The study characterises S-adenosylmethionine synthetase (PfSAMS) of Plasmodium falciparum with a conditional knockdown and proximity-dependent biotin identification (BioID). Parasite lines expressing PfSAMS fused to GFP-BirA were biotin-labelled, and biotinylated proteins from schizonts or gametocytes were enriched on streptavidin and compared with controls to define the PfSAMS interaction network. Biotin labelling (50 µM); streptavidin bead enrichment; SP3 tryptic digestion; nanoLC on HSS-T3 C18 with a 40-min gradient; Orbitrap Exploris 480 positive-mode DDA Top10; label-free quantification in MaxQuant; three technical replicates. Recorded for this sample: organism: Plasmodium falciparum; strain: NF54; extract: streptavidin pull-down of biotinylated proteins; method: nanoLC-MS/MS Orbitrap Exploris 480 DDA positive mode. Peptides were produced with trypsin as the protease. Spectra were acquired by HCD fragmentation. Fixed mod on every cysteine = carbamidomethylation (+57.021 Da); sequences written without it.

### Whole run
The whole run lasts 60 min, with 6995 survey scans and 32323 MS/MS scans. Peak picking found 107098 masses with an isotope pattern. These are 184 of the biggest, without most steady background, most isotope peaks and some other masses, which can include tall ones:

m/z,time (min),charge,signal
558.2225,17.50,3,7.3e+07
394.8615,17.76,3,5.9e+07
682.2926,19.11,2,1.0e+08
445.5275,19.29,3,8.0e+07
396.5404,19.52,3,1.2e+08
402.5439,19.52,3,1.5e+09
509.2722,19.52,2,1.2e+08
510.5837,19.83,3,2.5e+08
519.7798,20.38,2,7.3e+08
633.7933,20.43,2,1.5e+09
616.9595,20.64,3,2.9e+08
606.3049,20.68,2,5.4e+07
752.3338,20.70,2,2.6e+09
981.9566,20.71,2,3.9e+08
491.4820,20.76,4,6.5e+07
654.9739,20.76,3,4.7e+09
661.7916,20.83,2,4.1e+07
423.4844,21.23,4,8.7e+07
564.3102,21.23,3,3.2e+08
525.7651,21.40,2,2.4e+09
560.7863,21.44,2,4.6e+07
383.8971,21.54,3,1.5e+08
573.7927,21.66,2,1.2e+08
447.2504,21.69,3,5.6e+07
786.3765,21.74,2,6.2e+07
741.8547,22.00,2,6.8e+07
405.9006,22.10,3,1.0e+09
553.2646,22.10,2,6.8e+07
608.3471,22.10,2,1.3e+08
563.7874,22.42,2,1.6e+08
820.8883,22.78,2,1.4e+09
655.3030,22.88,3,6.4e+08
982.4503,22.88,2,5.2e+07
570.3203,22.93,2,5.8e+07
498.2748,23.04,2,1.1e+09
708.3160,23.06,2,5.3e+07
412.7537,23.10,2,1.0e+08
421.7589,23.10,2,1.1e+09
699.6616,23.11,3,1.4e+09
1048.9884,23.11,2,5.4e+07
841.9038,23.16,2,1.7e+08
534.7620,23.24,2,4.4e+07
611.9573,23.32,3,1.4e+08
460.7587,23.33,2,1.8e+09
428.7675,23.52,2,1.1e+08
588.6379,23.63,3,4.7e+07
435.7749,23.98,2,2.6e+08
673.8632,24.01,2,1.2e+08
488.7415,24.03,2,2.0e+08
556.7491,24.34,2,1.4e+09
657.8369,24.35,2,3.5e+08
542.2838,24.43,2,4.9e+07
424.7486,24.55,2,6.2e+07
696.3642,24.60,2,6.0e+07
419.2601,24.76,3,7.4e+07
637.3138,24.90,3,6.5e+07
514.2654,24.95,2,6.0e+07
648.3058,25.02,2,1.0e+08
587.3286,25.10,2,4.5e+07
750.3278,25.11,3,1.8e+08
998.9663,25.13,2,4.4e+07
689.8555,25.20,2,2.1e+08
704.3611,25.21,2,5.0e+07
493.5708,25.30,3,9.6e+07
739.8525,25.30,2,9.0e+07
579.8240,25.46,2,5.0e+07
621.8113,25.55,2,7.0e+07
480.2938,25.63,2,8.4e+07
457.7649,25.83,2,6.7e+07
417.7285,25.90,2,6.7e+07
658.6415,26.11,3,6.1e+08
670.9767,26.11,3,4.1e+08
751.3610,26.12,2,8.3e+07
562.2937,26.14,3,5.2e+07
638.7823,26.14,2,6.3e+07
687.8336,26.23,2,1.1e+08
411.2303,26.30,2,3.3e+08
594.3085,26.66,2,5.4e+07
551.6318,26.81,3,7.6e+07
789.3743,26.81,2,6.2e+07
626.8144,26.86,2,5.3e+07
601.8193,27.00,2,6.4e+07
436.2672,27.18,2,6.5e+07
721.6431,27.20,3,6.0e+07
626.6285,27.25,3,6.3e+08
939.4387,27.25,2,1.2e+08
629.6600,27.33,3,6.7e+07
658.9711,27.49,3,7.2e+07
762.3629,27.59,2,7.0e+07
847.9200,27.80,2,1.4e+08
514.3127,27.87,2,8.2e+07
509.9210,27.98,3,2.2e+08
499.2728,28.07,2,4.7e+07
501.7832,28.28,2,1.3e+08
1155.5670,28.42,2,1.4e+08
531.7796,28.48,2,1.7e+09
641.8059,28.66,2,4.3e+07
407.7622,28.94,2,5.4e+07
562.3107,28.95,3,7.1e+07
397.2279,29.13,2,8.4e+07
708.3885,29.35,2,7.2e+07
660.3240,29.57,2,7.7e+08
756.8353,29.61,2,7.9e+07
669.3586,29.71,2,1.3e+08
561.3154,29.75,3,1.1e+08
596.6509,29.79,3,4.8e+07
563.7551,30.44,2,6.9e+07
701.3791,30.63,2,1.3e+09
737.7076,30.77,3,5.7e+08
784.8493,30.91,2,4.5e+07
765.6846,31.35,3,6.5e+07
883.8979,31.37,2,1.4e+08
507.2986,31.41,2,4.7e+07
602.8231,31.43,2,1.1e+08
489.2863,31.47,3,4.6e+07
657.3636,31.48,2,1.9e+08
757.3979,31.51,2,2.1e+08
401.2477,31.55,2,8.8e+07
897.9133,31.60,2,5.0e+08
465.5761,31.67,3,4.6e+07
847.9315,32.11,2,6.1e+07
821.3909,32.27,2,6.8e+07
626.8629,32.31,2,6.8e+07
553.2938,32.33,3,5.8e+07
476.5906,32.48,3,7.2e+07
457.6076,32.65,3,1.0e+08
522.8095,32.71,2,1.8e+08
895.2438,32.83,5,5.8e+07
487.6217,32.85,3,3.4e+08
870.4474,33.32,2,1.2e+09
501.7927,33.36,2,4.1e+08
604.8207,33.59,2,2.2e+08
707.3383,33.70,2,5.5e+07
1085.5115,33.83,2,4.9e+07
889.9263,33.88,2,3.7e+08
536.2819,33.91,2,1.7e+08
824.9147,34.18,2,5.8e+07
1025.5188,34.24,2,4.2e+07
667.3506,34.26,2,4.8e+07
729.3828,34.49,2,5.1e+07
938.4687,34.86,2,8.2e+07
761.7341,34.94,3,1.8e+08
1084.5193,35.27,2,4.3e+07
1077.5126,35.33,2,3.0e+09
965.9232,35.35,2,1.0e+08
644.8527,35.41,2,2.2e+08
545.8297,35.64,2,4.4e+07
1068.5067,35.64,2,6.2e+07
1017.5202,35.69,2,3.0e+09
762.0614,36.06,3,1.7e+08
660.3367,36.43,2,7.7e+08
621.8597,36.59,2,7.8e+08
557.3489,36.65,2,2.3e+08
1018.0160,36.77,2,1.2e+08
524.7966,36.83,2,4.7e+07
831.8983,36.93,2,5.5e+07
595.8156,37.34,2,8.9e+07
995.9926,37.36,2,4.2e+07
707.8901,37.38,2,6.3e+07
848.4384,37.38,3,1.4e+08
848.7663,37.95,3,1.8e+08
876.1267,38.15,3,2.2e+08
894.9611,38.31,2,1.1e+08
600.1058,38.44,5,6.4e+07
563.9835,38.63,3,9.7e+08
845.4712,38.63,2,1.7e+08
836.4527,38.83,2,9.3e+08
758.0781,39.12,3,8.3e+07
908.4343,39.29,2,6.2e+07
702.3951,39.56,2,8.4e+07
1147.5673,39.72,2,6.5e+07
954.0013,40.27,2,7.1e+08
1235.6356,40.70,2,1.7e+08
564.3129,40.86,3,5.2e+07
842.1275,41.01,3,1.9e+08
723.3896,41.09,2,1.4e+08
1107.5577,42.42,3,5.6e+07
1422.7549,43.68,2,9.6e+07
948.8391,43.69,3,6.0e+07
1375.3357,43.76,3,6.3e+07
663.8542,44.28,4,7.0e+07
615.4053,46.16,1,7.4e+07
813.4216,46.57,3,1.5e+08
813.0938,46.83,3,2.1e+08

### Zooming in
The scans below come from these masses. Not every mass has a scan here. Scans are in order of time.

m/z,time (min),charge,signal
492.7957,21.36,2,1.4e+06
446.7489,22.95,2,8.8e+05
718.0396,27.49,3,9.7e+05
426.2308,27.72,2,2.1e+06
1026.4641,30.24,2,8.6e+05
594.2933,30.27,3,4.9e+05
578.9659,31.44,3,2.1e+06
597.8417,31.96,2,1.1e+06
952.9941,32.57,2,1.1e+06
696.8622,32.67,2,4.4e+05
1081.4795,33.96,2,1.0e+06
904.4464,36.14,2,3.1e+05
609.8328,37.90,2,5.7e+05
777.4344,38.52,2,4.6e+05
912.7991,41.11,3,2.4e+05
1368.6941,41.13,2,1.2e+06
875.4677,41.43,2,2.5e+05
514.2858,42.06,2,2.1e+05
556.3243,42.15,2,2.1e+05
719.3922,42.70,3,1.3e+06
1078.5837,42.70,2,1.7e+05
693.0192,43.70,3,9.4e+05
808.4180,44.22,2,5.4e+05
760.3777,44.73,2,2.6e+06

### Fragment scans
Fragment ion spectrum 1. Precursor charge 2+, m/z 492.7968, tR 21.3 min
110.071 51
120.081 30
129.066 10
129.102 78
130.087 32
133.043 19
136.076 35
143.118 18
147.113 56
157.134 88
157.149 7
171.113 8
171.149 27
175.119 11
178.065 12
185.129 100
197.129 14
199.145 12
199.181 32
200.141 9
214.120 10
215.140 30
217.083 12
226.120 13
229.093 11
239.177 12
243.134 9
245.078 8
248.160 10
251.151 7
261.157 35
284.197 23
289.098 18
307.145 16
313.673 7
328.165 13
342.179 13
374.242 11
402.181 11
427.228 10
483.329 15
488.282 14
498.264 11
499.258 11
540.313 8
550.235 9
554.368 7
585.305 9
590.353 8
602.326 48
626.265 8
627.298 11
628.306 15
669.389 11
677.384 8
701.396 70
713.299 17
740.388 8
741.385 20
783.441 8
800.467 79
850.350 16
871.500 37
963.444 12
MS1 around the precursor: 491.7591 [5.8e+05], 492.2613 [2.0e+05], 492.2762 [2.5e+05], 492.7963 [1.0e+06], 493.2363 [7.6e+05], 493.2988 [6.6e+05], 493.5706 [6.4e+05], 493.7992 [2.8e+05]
Interpretation: LAVVNNINK (prob. 0.99)
Annotation:
| m/z | ion |
|---|---|
| 129.102 | y1-H2O |
| 130.087 | y1-NH3 |
| 143.118 | int AV-CO |
| 147.113 | y1 |
| 157.134 | a2 |
| 171.113 | int AV |
| 171.149 | int VV-CO |
| 185.129 | b2 |
| 199.145 | int VV |
| 214.120 | int VN |
| 229.093 | int NN |
| 261.157 | y2 |
| 284.197 | b3 |
| 328.165 | int VNN |
| 342.179 | int NNI |
| 374.242 | y3 |
| 427.228 | int VVNN |
| 488.282 | y4 |
| 585.305 | y5-NH3 |
| 602.326 | y5 |
| 701.396 | y6 |
| 783.441 | y7-NH3 |
| 800.467 | y7 |
| 871.500 | y8 |

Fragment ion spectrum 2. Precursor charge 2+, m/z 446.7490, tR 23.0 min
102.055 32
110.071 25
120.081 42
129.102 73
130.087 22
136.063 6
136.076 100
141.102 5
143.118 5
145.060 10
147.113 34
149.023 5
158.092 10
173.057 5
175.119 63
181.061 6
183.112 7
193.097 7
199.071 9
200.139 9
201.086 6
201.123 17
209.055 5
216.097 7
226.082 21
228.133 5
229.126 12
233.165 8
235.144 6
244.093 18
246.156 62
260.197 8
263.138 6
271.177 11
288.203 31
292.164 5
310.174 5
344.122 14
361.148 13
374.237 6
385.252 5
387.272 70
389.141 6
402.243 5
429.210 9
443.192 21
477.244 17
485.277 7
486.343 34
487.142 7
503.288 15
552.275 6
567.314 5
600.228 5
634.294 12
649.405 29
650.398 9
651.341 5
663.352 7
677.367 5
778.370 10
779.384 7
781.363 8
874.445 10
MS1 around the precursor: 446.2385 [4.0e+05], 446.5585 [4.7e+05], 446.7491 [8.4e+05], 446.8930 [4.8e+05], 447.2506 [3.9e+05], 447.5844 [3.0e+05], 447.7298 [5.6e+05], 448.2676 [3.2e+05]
Interpretation: ENYVVIR (prob. 0.99)
Annotation:
| m/z | ion |
|---|---|
| 102.055 | a1 |
| 136.076 | immonium Y |
| 158.092 | y1-NH3 |
| 175.119 | y1 |
| 216.097 | a2 |
| 226.082 | b2-H2O |
| 235.144 | int YV-CO |
| 244.093 | b2 |
| 263.138 | int YV |
| 271.177 | y2-NH3 |
| 288.203 | y2 |
| 387.272 | y3 |
| 486.343 | y4 |
| 649.405 | y5 |

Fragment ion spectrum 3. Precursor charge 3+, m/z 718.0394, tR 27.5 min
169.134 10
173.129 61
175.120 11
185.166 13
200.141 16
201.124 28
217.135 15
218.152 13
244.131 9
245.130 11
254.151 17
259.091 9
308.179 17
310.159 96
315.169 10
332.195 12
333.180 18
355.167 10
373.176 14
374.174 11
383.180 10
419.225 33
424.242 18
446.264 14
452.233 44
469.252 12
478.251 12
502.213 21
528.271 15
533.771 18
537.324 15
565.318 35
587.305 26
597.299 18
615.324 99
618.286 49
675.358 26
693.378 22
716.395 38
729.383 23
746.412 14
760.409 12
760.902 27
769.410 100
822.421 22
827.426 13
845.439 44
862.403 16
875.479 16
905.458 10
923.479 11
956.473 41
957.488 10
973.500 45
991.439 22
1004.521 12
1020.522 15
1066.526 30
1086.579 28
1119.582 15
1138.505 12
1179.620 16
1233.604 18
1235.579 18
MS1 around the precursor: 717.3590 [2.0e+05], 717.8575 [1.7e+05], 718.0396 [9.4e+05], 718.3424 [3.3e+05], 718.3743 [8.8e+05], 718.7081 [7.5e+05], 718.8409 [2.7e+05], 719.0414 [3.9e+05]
Interpretation: DKEEIPK[Biotin]IQETPVSNAK (prob. 0.90)
Annotation:
| m/z | ion |
|---|---|
| 200.141 | y2-H2O |
| 201.124 | y2-NH3 |
| 218.152 | y2 |
| 244.131 | b2 |
| 259.091 | int EE |
| 308.179 | y6++ |
| 315.169 | y3-NH3 |
| 332.195 | y3 |
| 355.167 | b3-H2O |
| 373.176 | b3 |
| 419.225 | y4 |
| 424.242 | int PK[Biotin]-CO |
| 452.233 | int PK[Biotin] |
| 478.251 | y9-H2O++ |
| 502.213 | b4 |
| 533.771 | b7++ |
| 565.318 | int IPK[Biotin] |
| 597.299 | b5-H2O |
| 693.378 | int PK[Biotin]IQ |
| 716.395 | y7 |
| 760.409 | y12-H2O++ |
| 760.902 | y12-NH3++ |
| 769.410 | y12++ |
| 822.421 | int PK[Biotin]IQE |
| 827.426 | y8-H2O |
| 845.439 | y8 |
| 956.473 | y9-NH3 |
| 973.500 | y9 |
| 1066.526 | b7 |
| 1086.579 | y10 |
| 1179.620 | b8 |

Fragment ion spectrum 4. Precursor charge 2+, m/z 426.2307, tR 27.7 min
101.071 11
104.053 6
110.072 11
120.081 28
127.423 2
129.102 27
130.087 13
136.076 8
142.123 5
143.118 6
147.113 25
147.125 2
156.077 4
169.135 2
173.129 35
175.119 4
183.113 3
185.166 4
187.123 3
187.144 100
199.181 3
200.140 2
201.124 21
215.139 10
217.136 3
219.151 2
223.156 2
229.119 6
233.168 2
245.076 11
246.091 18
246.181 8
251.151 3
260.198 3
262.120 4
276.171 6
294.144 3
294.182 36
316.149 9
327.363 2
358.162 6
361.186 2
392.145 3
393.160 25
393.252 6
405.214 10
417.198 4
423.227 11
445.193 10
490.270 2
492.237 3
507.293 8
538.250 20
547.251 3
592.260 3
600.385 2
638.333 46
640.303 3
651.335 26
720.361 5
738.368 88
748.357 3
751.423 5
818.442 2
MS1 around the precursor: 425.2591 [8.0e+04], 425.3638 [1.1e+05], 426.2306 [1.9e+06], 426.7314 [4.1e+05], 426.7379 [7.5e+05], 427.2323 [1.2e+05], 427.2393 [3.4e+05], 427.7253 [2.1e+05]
Interpretation: ISLDEFK (prob. 0.99)
Annotation:
| m/z | ion |
|---|---|
| 120.081 | immonium F |
| 129.102 | y1-H2O |
| 130.087 | y1-NH3 |
| 147.113 | y1 |
| 173.129 | a2 |
| 183.113 | b2-H2O |
| 201.124 | b2 |
| 229.119 | int LD |
| 245.076 | int DE |
| 276.171 | y2-H2O |
| 294.182 | y2 |
| 316.149 | int SLD |
| 358.162 | int LDE |
| 392.145 | int DEF |
| 405.214 | y3-H2O |
| 423.227 | y3 |
| 445.193 | int SLDE |
| 538.250 | y4 |
| 651.335 | y5 |
| 720.361 | y6-H2O |
| 738.368 | y6 |

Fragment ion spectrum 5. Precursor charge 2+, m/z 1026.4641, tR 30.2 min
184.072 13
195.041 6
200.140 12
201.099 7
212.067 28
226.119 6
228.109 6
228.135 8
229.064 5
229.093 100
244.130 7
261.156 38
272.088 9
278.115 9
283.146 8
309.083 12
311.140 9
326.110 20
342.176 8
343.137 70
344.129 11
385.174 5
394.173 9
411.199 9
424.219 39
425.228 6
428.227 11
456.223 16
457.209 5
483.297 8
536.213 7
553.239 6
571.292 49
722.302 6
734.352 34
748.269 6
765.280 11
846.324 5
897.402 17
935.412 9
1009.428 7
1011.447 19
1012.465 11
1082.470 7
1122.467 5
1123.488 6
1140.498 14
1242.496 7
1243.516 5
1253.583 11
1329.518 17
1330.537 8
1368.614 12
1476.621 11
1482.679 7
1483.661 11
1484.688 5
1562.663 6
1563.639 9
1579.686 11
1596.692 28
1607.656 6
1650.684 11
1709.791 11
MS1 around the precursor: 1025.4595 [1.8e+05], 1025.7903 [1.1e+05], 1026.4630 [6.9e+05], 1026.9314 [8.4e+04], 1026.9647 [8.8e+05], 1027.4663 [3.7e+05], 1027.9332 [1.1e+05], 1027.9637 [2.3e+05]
Interpretation: NNNINNDLENYYFYNK (prob. 0.99)
Annotation:
| m/z | ion |
|---|---|
| 200.140 | int NI-CO |
| 201.099 | a2 |
| 212.067 | b2-NH3 |
| 228.135 | int NI |
| 229.093 | b2 |
| 244.130 | y2-NH3 |
| 261.156 | y2 |
| 278.115 | int NY |
| 283.146 | int YF-CO |
| 311.140 | int YF |
| 326.110 | b3-NH3 |
| 342.176 | int NNI |
| 343.137 | b3 |
| 424.219 | y3 |
| 428.227 | a4 |
| 456.223 | b4 |
| 553.239 | b5-NH3 |
| 571.292 | y4 |
| 734.352 | y5 |
| 897.402 | y6 |
| 1011.447 | y7 |
| 1123.488 | y8-NH3 |
| 1140.498 | y8 |
| 1253.583 | y9 |
| 1368.614 | y10 |
| 1482.679 | y11 |
| 1579.686 | y12-NH3 |
| 1596.692 | y12 |
| 1709.791 | y13 |

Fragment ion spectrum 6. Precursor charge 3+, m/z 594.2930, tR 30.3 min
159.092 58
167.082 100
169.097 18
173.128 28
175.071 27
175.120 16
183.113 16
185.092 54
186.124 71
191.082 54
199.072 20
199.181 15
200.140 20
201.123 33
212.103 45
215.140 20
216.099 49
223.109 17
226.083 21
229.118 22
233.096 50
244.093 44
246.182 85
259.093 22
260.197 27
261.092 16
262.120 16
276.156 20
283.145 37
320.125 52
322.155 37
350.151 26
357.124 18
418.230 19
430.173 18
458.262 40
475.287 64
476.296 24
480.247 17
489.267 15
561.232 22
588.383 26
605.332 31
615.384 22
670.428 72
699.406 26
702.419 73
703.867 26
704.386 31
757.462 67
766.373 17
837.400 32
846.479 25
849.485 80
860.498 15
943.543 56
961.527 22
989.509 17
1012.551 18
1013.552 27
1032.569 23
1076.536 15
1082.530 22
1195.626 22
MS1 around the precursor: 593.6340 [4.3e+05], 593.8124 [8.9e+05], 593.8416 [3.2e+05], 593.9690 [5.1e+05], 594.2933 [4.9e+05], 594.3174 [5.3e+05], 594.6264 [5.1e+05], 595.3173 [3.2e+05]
Interpretation: EMNPNYADIKFPDVK (prob. 0.99)
Annotation:
| m/z | ion |
|---|---|
| 233.096 | a2 |
| 246.182 | y2 |
| 261.092 | b2 |
| 357.124 | b3-H2O |
| 458.262 | y4 |
| 605.332 | y5 |
| 703.867 | y12++ |
| 943.543 | y8-H2O |
| 961.527 | y8 |
| 1032.569 | y9 |
| 1195.626 | y10 |
Another precursor seems to contribute: SSYFNISQLK/2 at m/z 593.81, with b2 175.071, y2 260.197, y4 475.287, y6 702.419, y7 849.485, y8 1012.551

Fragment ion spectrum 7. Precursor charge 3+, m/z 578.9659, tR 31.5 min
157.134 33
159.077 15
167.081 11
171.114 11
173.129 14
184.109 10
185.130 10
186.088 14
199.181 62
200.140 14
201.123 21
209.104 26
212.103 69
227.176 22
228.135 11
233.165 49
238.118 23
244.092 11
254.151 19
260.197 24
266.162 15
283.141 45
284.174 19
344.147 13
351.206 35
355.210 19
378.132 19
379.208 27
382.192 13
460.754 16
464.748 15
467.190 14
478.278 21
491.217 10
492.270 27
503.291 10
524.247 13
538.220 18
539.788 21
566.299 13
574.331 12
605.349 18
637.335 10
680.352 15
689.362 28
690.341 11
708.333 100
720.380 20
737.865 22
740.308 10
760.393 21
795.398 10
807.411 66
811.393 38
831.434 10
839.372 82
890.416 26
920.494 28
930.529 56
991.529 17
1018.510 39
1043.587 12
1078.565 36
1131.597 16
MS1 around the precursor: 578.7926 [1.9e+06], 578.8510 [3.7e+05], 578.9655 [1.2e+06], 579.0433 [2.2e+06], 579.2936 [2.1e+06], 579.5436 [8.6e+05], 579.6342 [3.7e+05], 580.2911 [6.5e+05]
Interpretation: LFDDIIKEENEEIK (prob. 0.99)
Annotation:
| m/z | ion |
|---|---|
| 233.165 | a2 |
| 260.197 | y2 |
| 491.217 | b4 |
| 566.299 | y9++ |
| 680.352 | y11++ |
| 737.865 | y12++ |
| 811.393 | y13++ |
| 890.416 | y7 |
| 1018.510 | y8 |
| 1131.597 | y9 |

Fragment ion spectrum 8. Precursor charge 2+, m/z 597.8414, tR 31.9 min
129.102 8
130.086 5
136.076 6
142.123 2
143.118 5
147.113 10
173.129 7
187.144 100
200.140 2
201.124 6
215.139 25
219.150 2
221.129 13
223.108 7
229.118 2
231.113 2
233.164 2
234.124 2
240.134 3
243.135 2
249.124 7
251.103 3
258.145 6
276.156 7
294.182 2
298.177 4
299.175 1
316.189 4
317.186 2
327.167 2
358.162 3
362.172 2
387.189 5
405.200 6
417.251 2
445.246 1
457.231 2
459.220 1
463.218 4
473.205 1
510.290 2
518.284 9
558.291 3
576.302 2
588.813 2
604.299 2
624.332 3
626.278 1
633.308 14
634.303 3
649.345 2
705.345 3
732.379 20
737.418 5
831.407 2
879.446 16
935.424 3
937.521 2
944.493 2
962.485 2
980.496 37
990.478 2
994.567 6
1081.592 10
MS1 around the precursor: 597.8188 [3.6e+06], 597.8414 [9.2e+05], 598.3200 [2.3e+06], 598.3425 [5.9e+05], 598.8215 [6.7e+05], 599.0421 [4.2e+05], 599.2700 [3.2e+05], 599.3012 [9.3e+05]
Interpretation: ISGSILNSYLK (prob. 0.99)
Annotation:
| m/z | ion |
|---|---|
| 129.102 | y1-H2O |
| 130.086 | y1-NH3 |
| 136.076 | immonium Y |
| 147.113 | y1 |
| 173.129 | a2 |
| 201.124 | b2 |
| 240.134 | b3-H2O |
| 258.145 | b3 |
| 327.167 | b4-H2O |
| 510.290 | y4 |
| 624.332 | y5 |
| 737.418 | y6 |
| 937.521 | y8 |
| 994.567 | y9 |
| 1081.592 | y10 |
Another precursor seems to contribute: TLTFVDLEEK/2 at m/z 597.82, with b2 215.139, y2 276.156, b3 316.189, y3 405.200, y4 518.284, y5 633.308, y6 732.379, y7 879.446, y8 980.496

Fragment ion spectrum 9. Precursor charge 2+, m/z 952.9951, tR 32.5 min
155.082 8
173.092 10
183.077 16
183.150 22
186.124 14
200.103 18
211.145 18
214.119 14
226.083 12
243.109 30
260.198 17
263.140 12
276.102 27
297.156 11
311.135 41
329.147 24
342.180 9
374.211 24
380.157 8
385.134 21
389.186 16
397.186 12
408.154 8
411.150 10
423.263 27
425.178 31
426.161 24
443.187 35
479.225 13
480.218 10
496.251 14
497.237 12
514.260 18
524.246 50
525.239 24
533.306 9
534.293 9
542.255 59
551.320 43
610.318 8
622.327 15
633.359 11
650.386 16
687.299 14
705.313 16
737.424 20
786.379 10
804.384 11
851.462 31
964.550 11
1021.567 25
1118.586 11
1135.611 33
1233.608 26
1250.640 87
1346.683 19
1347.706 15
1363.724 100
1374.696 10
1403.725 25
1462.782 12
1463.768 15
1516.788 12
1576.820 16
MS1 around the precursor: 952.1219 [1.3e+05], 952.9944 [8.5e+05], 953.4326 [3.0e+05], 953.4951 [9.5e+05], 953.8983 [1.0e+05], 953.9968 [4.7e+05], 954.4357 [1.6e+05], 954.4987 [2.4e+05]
Interpretation: EAQNVIDNGLNSVQYLK (prob. 0.99)
Annotation:
| m/z | ion |
|---|---|
| 173.092 | a2 |
| 183.077 | b2-H2O |
| 186.124 | int NV-CO |
| 200.103 | int AQ |
| 214.119 | int NV |
| 243.109 | int QN |
| 260.198 | y2 |
| 311.135 | b3-H2O |
| 329.147 | b3 |
| 342.180 | int QNV |
| 423.263 | y3 |
| 425.178 | b4-H2O |
| 426.161 | b4-NH3 |
| 443.187 | b4 |
| 514.260 | a5 |
| 524.246 | b5-H2O |
| 525.239 | b5-NH3 |
| 533.306 | y4-H2O |
| 534.293 | y4-NH3 |
| 542.255 | b5 |
| 551.320 | y4 |
| 633.359 | y5-NH3 |
| 650.386 | y5 |
| 737.424 | y6 |
| 851.462 | y7 |
| 964.550 | y8 |
| 1021.567 | y9 |
| 1118.586 | y10-NH3 |
| 1135.611 | y10 |
| 1233.608 | y11-NH3 |
| 1250.640 | y11 |
| 1346.683 | y12-NH3 |
| 1363.724 | y12 |
| 1462.782 | y13 |
| 1576.820 | y14 |

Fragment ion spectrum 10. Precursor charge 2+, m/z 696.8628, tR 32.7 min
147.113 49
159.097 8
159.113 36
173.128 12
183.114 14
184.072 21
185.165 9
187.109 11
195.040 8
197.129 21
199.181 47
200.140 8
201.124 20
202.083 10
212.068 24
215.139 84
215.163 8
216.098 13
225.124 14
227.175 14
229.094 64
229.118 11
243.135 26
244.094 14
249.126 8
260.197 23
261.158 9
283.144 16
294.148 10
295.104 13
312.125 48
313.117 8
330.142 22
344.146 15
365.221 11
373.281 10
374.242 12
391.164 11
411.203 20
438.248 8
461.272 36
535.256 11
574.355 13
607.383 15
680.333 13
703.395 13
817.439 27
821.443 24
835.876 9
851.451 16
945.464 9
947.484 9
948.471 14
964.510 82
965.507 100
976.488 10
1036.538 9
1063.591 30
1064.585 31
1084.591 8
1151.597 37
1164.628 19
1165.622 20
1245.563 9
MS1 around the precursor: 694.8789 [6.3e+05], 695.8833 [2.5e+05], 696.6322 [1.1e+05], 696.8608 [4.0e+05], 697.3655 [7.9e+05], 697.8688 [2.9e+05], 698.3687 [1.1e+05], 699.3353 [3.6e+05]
Interpretation: NNTVFNELSNLK (prob. 0.99)
Annotation:
| m/z | ion |
|---|---|
| 147.113 | y1 |
| 212.068 | b2-NH3 |
| 229.094 | b2 |
| 260.197 | y2 |
| 313.117 | b3-NH3 |
| 330.142 | b3 |
| 374.242 | y3 |
| 391.164 | int FNE |
| 411.203 | b4-H2O |
| 461.272 | y4 |
| 574.355 | y5 |
| 703.395 | y6 |
| 817.439 | y7 |
| 947.484 | y8-NH3 |
| 964.510 | y8 |
| 1063.591 | y9 |
| 1164.628 | y10 |
| 1165.622 | y10 13C |

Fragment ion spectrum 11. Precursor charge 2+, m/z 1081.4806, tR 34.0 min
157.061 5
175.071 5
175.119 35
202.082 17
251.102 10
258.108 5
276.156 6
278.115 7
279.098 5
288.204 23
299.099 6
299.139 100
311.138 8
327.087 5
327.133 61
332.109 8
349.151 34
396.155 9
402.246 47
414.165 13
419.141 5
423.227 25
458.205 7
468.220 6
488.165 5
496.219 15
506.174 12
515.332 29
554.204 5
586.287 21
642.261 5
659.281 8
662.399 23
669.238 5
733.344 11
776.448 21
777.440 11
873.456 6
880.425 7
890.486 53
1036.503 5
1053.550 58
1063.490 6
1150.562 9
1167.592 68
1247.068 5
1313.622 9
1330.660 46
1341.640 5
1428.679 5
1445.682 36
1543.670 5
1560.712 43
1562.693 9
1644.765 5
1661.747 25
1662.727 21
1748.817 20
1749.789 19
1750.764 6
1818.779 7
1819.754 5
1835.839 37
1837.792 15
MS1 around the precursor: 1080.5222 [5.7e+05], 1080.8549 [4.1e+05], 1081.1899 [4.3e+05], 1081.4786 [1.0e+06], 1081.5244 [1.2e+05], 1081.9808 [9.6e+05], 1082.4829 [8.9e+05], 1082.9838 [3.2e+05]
Interpretation: YYSSTDDYNYNNFLNIR (prob. 0.99)
Annotation:
| m/z | ion |
|---|---|
| 157.061 | int SS-H2O |
| 175.071 | int SS |
| 175.119 | y1 |
| 251.102 | int YS |
| 278.115 | int YN |
| 279.098 | int DY |
| 288.204 | y2 |
| 299.139 | a2 |
| 327.133 | b2 |
| 332.109 | int TDD |
| 396.155 | b3-H2O |
| 402.246 | y3 |
| 414.165 | b3 |
| 419.141 | int STDD |
| 515.332 | y4 |
| 662.399 | y5 |
| 776.448 | y6 |
| 873.456 | y7-NH3 |
| 890.486 | y7 |
| 1053.550 | y8 |
| 1150.562 | y9-NH3 |
| 1167.592 | y9 |
| 1313.622 | y10-NH3 |
| 1330.660 | y10 |
| 1445.682 | y11 |
| 1543.670 | y12-NH3 |
| 1560.712 | y12 |
| 1661.747 | y13 |
| 1818.779 | y15-NH3 |
| 1835.839 | y15 |

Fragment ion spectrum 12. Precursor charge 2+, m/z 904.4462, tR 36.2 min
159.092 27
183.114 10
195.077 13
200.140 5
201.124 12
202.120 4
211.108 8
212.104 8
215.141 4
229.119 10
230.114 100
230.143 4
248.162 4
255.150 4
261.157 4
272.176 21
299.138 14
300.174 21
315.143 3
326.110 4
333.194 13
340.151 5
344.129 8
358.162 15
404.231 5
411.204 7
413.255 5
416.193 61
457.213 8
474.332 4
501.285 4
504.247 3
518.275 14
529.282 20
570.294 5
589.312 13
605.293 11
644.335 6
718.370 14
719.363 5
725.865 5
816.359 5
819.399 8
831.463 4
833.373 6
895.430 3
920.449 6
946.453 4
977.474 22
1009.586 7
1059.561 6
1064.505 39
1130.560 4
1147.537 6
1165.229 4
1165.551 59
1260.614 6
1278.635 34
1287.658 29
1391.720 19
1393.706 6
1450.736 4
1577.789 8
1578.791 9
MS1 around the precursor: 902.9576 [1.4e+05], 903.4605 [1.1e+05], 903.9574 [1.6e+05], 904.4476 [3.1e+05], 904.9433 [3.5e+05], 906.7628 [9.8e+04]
Interpretation: EVEYPMDLIITNENK (prob. 0.99)
Annotation:
| m/z | ion |
|---|---|
| 201.124 | a2 |
| 211.108 | b2-H2O |
| 229.119 | b2 |
| 261.157 | y2 |
| 340.151 | b3-H2O |
| 358.162 | b3 |
| 504.247 | y4 |
| 605.293 | y5 |
| 644.335 | y11++ |
| 718.370 | y6 |
| 725.865 | y12++ |
| 831.463 | y7 |
| 895.430 | parent-H2O++ |
| 1059.561 | y9 |
| 1287.658 | y11 |
| 1450.736 | y12 |

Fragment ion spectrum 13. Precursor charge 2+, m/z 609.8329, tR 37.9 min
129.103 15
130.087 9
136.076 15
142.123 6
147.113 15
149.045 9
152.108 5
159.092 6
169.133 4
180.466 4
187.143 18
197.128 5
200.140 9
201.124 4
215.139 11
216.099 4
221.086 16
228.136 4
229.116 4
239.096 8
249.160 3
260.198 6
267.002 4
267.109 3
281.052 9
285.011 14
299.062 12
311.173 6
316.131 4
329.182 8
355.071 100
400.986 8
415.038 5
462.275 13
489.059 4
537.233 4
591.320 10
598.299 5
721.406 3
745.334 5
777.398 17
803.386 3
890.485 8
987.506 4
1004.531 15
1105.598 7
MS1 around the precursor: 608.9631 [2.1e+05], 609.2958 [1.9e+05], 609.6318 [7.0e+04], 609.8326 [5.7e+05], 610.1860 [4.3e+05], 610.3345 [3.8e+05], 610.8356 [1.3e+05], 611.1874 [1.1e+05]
Interpretation: LTNLWEMALK (prob. 0.99)
Annotation:
| m/z | ion |
|---|---|
| 129.103 | y1-H2O |
| 130.087 | y1-NH3 |
| 147.113 | y1 |
| 159.092 | immonium W |
| 187.143 | a2 |
| 197.128 | b2-H2O |
| 215.139 | b2 |
| 260.198 | y2 |
| 311.173 | b3-H2O |
| 329.182 | b3 |
| 462.275 | y4 |
| 591.320 | y5 |
| 777.398 | y6 |
| 890.485 | y7 |
| 987.506 | y8-NH3 |
| 1004.531 | y8 |

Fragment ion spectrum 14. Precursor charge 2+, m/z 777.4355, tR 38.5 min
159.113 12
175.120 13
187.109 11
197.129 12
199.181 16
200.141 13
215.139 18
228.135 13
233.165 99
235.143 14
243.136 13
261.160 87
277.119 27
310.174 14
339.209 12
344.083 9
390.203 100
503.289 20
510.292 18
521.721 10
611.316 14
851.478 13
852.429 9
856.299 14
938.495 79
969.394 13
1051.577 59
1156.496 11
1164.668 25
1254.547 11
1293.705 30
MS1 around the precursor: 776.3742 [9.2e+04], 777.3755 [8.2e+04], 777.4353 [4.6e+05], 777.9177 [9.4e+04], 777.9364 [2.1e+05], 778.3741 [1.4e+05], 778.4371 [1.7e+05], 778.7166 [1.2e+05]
Interpretation: LFEIISNNLSIYK (prob. 0.99)
Annotation:
| m/z | ion |
|---|---|
| 200.141 | int NL-CO |
| 215.139 | int EI-CO |
| 228.135 | int NL |
| 233.165 | a2 |
| 243.136 | int EI |
| 261.160 | b2 |
| 277.119 | int FE |
| 310.174 | y2 |
| 390.203 | b3 |
| 503.289 | b4 |
| 510.292 | y4 |
| 938.495 | y8 |
| 1051.577 | y9 |
| 1164.668 | y10 |
| 1293.705 | y11 |

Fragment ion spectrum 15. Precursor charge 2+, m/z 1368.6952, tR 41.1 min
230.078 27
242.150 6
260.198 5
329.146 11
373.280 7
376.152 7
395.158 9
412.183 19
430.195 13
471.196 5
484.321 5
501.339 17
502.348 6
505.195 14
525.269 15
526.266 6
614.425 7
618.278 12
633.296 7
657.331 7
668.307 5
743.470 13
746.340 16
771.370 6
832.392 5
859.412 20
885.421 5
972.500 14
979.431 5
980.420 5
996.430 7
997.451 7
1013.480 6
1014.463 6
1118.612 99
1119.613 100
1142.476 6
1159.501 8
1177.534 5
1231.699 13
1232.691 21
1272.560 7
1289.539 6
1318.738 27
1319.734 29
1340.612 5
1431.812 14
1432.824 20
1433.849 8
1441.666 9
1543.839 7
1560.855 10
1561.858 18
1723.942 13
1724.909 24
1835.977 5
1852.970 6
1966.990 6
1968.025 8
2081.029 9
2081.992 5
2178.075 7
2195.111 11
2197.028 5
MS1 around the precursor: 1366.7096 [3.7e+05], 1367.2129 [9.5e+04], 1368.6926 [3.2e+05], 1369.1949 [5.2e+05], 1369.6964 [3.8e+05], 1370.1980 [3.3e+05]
Interpretation: DNVTLNNNQYELSLPYDEIQLIK (prob. 0.99)
Annotation:
| m/z | ion |
|---|---|
| 230.078 | b2 |
| 242.150 | int IQ |
| 260.198 | y2 |
| 329.146 | b3 |
| 373.280 | y3 |
| 376.152 | int PYD |
| 412.183 | b4-H2O |
| 430.195 | b4 |
| 471.196 | int NNNQ |
| 484.321 | y4-NH3 |
| 501.339 | y4 |
| 505.195 | int PYDE |
| 525.269 | b5-H2O |
| 614.425 | y5 |
| 618.278 | int PYDEI |
| 743.470 | y6 |
| 746.340 | int PYDEIQ |
| 771.370 | b7 |
| 1118.612 | y9 |
| 1119.613 | y9 13C |
| 1159.501 | b10-NH3 |
| 1231.699 | y10 |
| 1318.738 | y11 |
| 1319.734 | y11 13C |
| 1431.812 | y12 |
| 1432.824 | y12 13C |
| 1543.839 | y13-NH3 |
| 1560.855 | y13 |
| 1561.858 | y13 13C |

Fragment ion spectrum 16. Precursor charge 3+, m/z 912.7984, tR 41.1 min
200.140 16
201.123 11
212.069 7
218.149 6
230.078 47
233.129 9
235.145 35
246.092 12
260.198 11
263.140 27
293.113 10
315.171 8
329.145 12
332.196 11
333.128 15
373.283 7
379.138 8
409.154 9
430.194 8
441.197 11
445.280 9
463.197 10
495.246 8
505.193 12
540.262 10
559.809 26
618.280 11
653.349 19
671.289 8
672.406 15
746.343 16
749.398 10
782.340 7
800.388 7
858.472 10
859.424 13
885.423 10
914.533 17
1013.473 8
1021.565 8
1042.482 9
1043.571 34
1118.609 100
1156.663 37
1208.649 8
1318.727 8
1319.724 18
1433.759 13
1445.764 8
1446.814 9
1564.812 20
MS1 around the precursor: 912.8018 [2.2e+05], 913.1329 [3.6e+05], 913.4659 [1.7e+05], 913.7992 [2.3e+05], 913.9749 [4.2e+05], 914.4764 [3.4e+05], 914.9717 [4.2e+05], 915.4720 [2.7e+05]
The same neutral mass as scan 15, in a different charge state and at about the same time. The peaks in common include that scan's b2, b3, b4, y2, y3, y9 and y11.
Interpretation: DNVTLNNNQYELSLPYDEIQLIK (prob. 0.90)
Annotation:
| m/z | ion |
|---|---|
| 212.069 | b2-H2O |
| 230.078 | b2 |
| 260.198 | y2 |
| 329.145 | b3 |
| 373.283 | y3 |
| 430.194 | b4 |
| 505.193 | int PYDE |
| 559.809 | y9++ |
| 618.280 | int PYDEI |
| 746.343 | int PYDEIQ |
| 885.423 | b8 |
| 1013.473 | b9 |
| 1021.565 | y8 |
| 1118.609 | y9 |
| 1318.727 | y11 |

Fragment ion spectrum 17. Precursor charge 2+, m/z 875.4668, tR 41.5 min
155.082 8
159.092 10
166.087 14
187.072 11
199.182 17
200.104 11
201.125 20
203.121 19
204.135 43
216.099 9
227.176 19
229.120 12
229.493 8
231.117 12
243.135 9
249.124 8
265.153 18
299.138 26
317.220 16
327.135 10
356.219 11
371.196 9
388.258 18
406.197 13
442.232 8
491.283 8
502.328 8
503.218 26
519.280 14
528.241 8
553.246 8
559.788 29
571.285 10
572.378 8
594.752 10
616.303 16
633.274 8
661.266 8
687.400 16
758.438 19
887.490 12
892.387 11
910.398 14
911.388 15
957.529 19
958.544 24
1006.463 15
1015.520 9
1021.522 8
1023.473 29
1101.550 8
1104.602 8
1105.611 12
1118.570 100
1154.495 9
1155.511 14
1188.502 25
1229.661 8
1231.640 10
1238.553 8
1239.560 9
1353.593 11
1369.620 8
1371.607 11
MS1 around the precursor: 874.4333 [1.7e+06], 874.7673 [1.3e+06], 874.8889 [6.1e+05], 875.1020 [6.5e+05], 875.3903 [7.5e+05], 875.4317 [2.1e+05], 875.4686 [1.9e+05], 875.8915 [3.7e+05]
Interpretation: IIEYLPPICESFLR (prob. 0.90)
Annotation:
| m/z | ion |
|---|---|
| 199.182 | a2 |
| 227.176 | b2 |
| 356.219 | b3 |
| 406.197 | int IEY |
| 491.283 | a4 |
| 519.280 | b4 |
| 559.788 | y9++ |
| 1021.522 | y8 |
| 1101.550 | y9-NH3 |
| 1118.570 | y9 |
| 1231.640 | y10 |
Another precursor seems to contribute: EVVSNHDELMTNFFAQADALAIGK/3 at m/z 874.10, with y2 204.135, b2 229.120, y3 317.220, y4 388.258, y6 572.378, y7 687.400, y8 758.438, b9 1023.473, y11 1104.602

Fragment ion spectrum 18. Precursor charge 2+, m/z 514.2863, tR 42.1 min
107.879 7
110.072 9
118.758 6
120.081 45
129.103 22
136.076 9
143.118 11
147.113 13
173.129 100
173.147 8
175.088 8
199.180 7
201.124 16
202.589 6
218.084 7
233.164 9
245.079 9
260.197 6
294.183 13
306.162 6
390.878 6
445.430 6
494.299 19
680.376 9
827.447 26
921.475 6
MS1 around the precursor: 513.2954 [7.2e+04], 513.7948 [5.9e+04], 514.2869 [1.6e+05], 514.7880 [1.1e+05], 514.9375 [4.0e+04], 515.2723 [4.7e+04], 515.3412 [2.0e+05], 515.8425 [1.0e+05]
Interpretation: SIFWSLFK (prob. 0.99)
Annotation:
| m/z | ion |
|---|---|
| 120.081 | immonium F |
| 129.103 | y1-H2O |
| 147.113 | y1 |
| 173.129 | a2 |
| 201.124 | b2 |
| 294.183 | y2 |
| 494.299 | y4 |
| 680.376 | y5 |
| 827.447 | y6 |

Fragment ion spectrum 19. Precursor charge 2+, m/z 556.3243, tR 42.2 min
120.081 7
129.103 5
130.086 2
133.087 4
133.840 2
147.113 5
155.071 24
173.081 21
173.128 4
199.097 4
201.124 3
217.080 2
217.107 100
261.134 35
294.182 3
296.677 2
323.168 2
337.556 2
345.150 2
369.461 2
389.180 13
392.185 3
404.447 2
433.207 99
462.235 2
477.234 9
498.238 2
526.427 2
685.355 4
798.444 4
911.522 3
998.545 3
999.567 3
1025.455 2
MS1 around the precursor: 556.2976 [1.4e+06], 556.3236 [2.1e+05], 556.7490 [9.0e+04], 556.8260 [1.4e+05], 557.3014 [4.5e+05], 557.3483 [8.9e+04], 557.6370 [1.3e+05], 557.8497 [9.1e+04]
Interpretation: ISILYDIFK (prob. 0.90)
Annotation:
| m/z | ion |
|---|---|
| 120.081 | immonium F |
| 129.103 | y1-H2O |
| 130.086 | y1-NH3 |
| 147.113 | y1 |
| 173.128 | a2 |
| 201.124 | b2 |
| 294.182 | y2 |
| 685.355 | y5 |
| 798.444 | y6 |
| 911.522 | y7 |

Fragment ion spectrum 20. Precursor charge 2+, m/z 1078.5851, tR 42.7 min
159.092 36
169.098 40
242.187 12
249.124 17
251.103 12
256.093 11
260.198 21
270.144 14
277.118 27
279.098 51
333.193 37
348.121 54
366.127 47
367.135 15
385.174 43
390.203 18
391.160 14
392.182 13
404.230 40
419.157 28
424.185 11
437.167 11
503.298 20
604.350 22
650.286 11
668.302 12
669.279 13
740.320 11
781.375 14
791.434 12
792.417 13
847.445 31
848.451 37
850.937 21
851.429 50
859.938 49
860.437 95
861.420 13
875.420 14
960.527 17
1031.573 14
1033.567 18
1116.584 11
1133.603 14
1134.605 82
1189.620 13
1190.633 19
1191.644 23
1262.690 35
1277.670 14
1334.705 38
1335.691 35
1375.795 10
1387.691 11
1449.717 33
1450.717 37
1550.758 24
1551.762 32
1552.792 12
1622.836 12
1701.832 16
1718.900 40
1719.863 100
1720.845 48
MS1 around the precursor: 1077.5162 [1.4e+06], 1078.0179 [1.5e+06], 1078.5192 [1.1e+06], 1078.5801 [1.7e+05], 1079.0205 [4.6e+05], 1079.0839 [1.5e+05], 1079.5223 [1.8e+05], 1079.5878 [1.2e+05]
Interpretation: EFLYDLIKPGVYTIEDLK (prob. 0.90)
Annotation:
| m/z | ion |
|---|---|
| 242.187 | y2-H2O |
| 249.124 | a2 |
| 260.198 | y2 |
| 277.118 | b2 |
| 390.203 | b3 |
| 650.286 | b5-H2O |
| 668.302 | b5 |
| 781.375 | b6 |
| 1116.584 | y10-H2O |
| 1134.605 | y10 |
| 1262.690 | y11 |
| 1375.795 | y12 |
Another precursor seems to contribute: YDSAPATDGSGTALGWTVAWK/2 at m/z 1077.51, with b2 279.098, y2 333.193, b3 366.127, y3 404.230, b4 437.167, y4 503.298, y5 604.350, y7 847.445, y8 960.527, y9 1031.573

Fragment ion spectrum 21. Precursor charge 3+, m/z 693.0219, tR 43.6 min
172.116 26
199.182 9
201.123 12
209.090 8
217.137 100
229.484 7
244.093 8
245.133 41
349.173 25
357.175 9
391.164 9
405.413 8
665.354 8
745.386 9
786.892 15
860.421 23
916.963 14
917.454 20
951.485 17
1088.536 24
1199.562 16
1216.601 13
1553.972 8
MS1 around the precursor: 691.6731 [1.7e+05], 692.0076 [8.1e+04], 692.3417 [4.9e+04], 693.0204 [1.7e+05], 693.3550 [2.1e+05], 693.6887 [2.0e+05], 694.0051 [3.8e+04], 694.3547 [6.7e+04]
Interpretation: MLIFNELQHLDNFISDK (prob. 0.99)
Annotation:
| m/z | ion |
|---|---|
| 201.123 | int IS |
| 217.137 | a2 |
| 244.093 | int NE |
| 245.133 | b2 |
| 349.173 | y3 |
| 357.175 | int NEL |
| 391.164 | int FNE |
| 665.354 | y11++ |
| 786.892 | y13++ |
| 860.421 | y14++ |
| 916.963 | y15++ |
| 951.485 | y8 |
| 1088.536 | y9 |
| 1199.562 | y10-NH3 |
| 1216.601 | y10 |

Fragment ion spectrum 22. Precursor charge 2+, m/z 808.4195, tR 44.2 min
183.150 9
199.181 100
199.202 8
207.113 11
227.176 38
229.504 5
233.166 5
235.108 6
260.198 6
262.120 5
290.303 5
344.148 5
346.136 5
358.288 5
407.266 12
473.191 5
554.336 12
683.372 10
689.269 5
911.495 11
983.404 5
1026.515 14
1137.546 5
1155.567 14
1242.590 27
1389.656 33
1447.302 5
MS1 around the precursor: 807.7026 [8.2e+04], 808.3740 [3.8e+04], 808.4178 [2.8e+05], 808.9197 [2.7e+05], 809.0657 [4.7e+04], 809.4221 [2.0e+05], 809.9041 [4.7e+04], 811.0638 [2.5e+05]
Interpretation: LIFSEDDIEFFIK (prob. 0.99)
Annotation:
| m/z | ion |
|---|---|
| 199.181 | a2 |
| 207.113 | int FS-CO |
| 227.176 | b2 |
| 235.108 | int FS |
| 260.198 | y2 |
| 344.148 | int DDI |
| 407.266 | y3 |
| 473.191 | int EDDI |
| 554.336 | y4 |
| 683.372 | y5 |
| 911.495 | y7 |
| 1026.515 | y8 |
| 1137.546 | y9-H2O |
| 1155.567 | y9 |
| 1242.590 | y10 |
| 1389.656 | y11 |

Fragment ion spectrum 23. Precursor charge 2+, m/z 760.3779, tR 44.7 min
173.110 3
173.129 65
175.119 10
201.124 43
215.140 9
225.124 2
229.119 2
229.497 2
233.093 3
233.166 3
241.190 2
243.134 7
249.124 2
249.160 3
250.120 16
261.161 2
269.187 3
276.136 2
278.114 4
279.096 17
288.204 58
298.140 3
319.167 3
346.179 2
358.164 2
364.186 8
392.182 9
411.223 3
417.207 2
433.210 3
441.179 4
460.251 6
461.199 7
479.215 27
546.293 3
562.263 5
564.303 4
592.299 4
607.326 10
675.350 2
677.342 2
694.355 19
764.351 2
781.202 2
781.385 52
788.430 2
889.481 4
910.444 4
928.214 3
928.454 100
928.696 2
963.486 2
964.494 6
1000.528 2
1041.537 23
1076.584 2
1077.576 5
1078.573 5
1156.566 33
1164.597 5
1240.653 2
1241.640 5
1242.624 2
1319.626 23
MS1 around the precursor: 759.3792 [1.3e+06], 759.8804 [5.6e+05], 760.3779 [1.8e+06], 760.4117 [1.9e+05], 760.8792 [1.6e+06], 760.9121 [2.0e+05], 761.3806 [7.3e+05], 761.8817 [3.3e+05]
Interpretation: SLYDIFSSFGDIR (prob. 0.99)
Annotation:
| m/z | ion |
|---|---|
| 173.129 | a2 |
| 175.119 | y1 |
| 201.124 | b2 |
| 229.119 | int DI |
| 233.166 | int IF-CO |
| 261.161 | int IF |
| 279.096 | int YD |
| 288.204 | y2 |
| 346.179 | b3-H2O |
| 364.186 | b3 |
| 392.182 | int LYD |
| 433.210 | int FGDI |
| 460.251 | y4 |
| 479.215 | b4 |
| 564.303 | a5 |
| 592.299 | b5 |
| 607.326 | y5 |
| 694.355 | y6 |
| 781.385 | y7 |
| 910.444 | y8-H2O |
| 928.454 | y8 |
| 1041.537 | y9 |
| 1156.566 | y10 |
| 1319.626 | y11 |

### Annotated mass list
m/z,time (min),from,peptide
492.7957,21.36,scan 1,LAVVNNINK
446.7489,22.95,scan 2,ENYVVIR
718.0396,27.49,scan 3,DKEEIPK[Biotin]IQETPVSNAK
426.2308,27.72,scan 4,ISLDEFK
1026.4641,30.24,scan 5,NNNINNDLENYYFYNK
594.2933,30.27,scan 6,EMNPNYADIKFPDVK
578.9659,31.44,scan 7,LFDDIIKEENEEIK
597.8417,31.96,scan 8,ISGSILNSYLK
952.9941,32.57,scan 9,EAQNVIDNGLNSVQYLK
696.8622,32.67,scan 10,NNTVFNELSNLK
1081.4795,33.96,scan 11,YYSSTDDYNYNNFLNIR
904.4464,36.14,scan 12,EVEYPMDLIITNENK
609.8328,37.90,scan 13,LTNLWEMALK
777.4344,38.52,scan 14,LFEIISNNLSIYK
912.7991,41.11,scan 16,DNVTLNNNQYELSLPYDEIQLIK
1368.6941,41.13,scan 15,DNVTLNNNQYELSLPYDEIQLIK
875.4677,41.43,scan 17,IIEYLPPICESFLR
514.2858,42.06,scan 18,SIFWSLFK
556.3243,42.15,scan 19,ISILYDIFK
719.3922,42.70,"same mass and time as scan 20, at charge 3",EFLYDLIKPGVYTIEDLK
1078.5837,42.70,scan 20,EFLYDLIKPGVYTIEDLK
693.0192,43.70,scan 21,MLIFNELQHLDNFISDK
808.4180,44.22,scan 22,LIFSEDDIEFFIK
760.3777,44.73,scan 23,SLYDIFSSFGDIR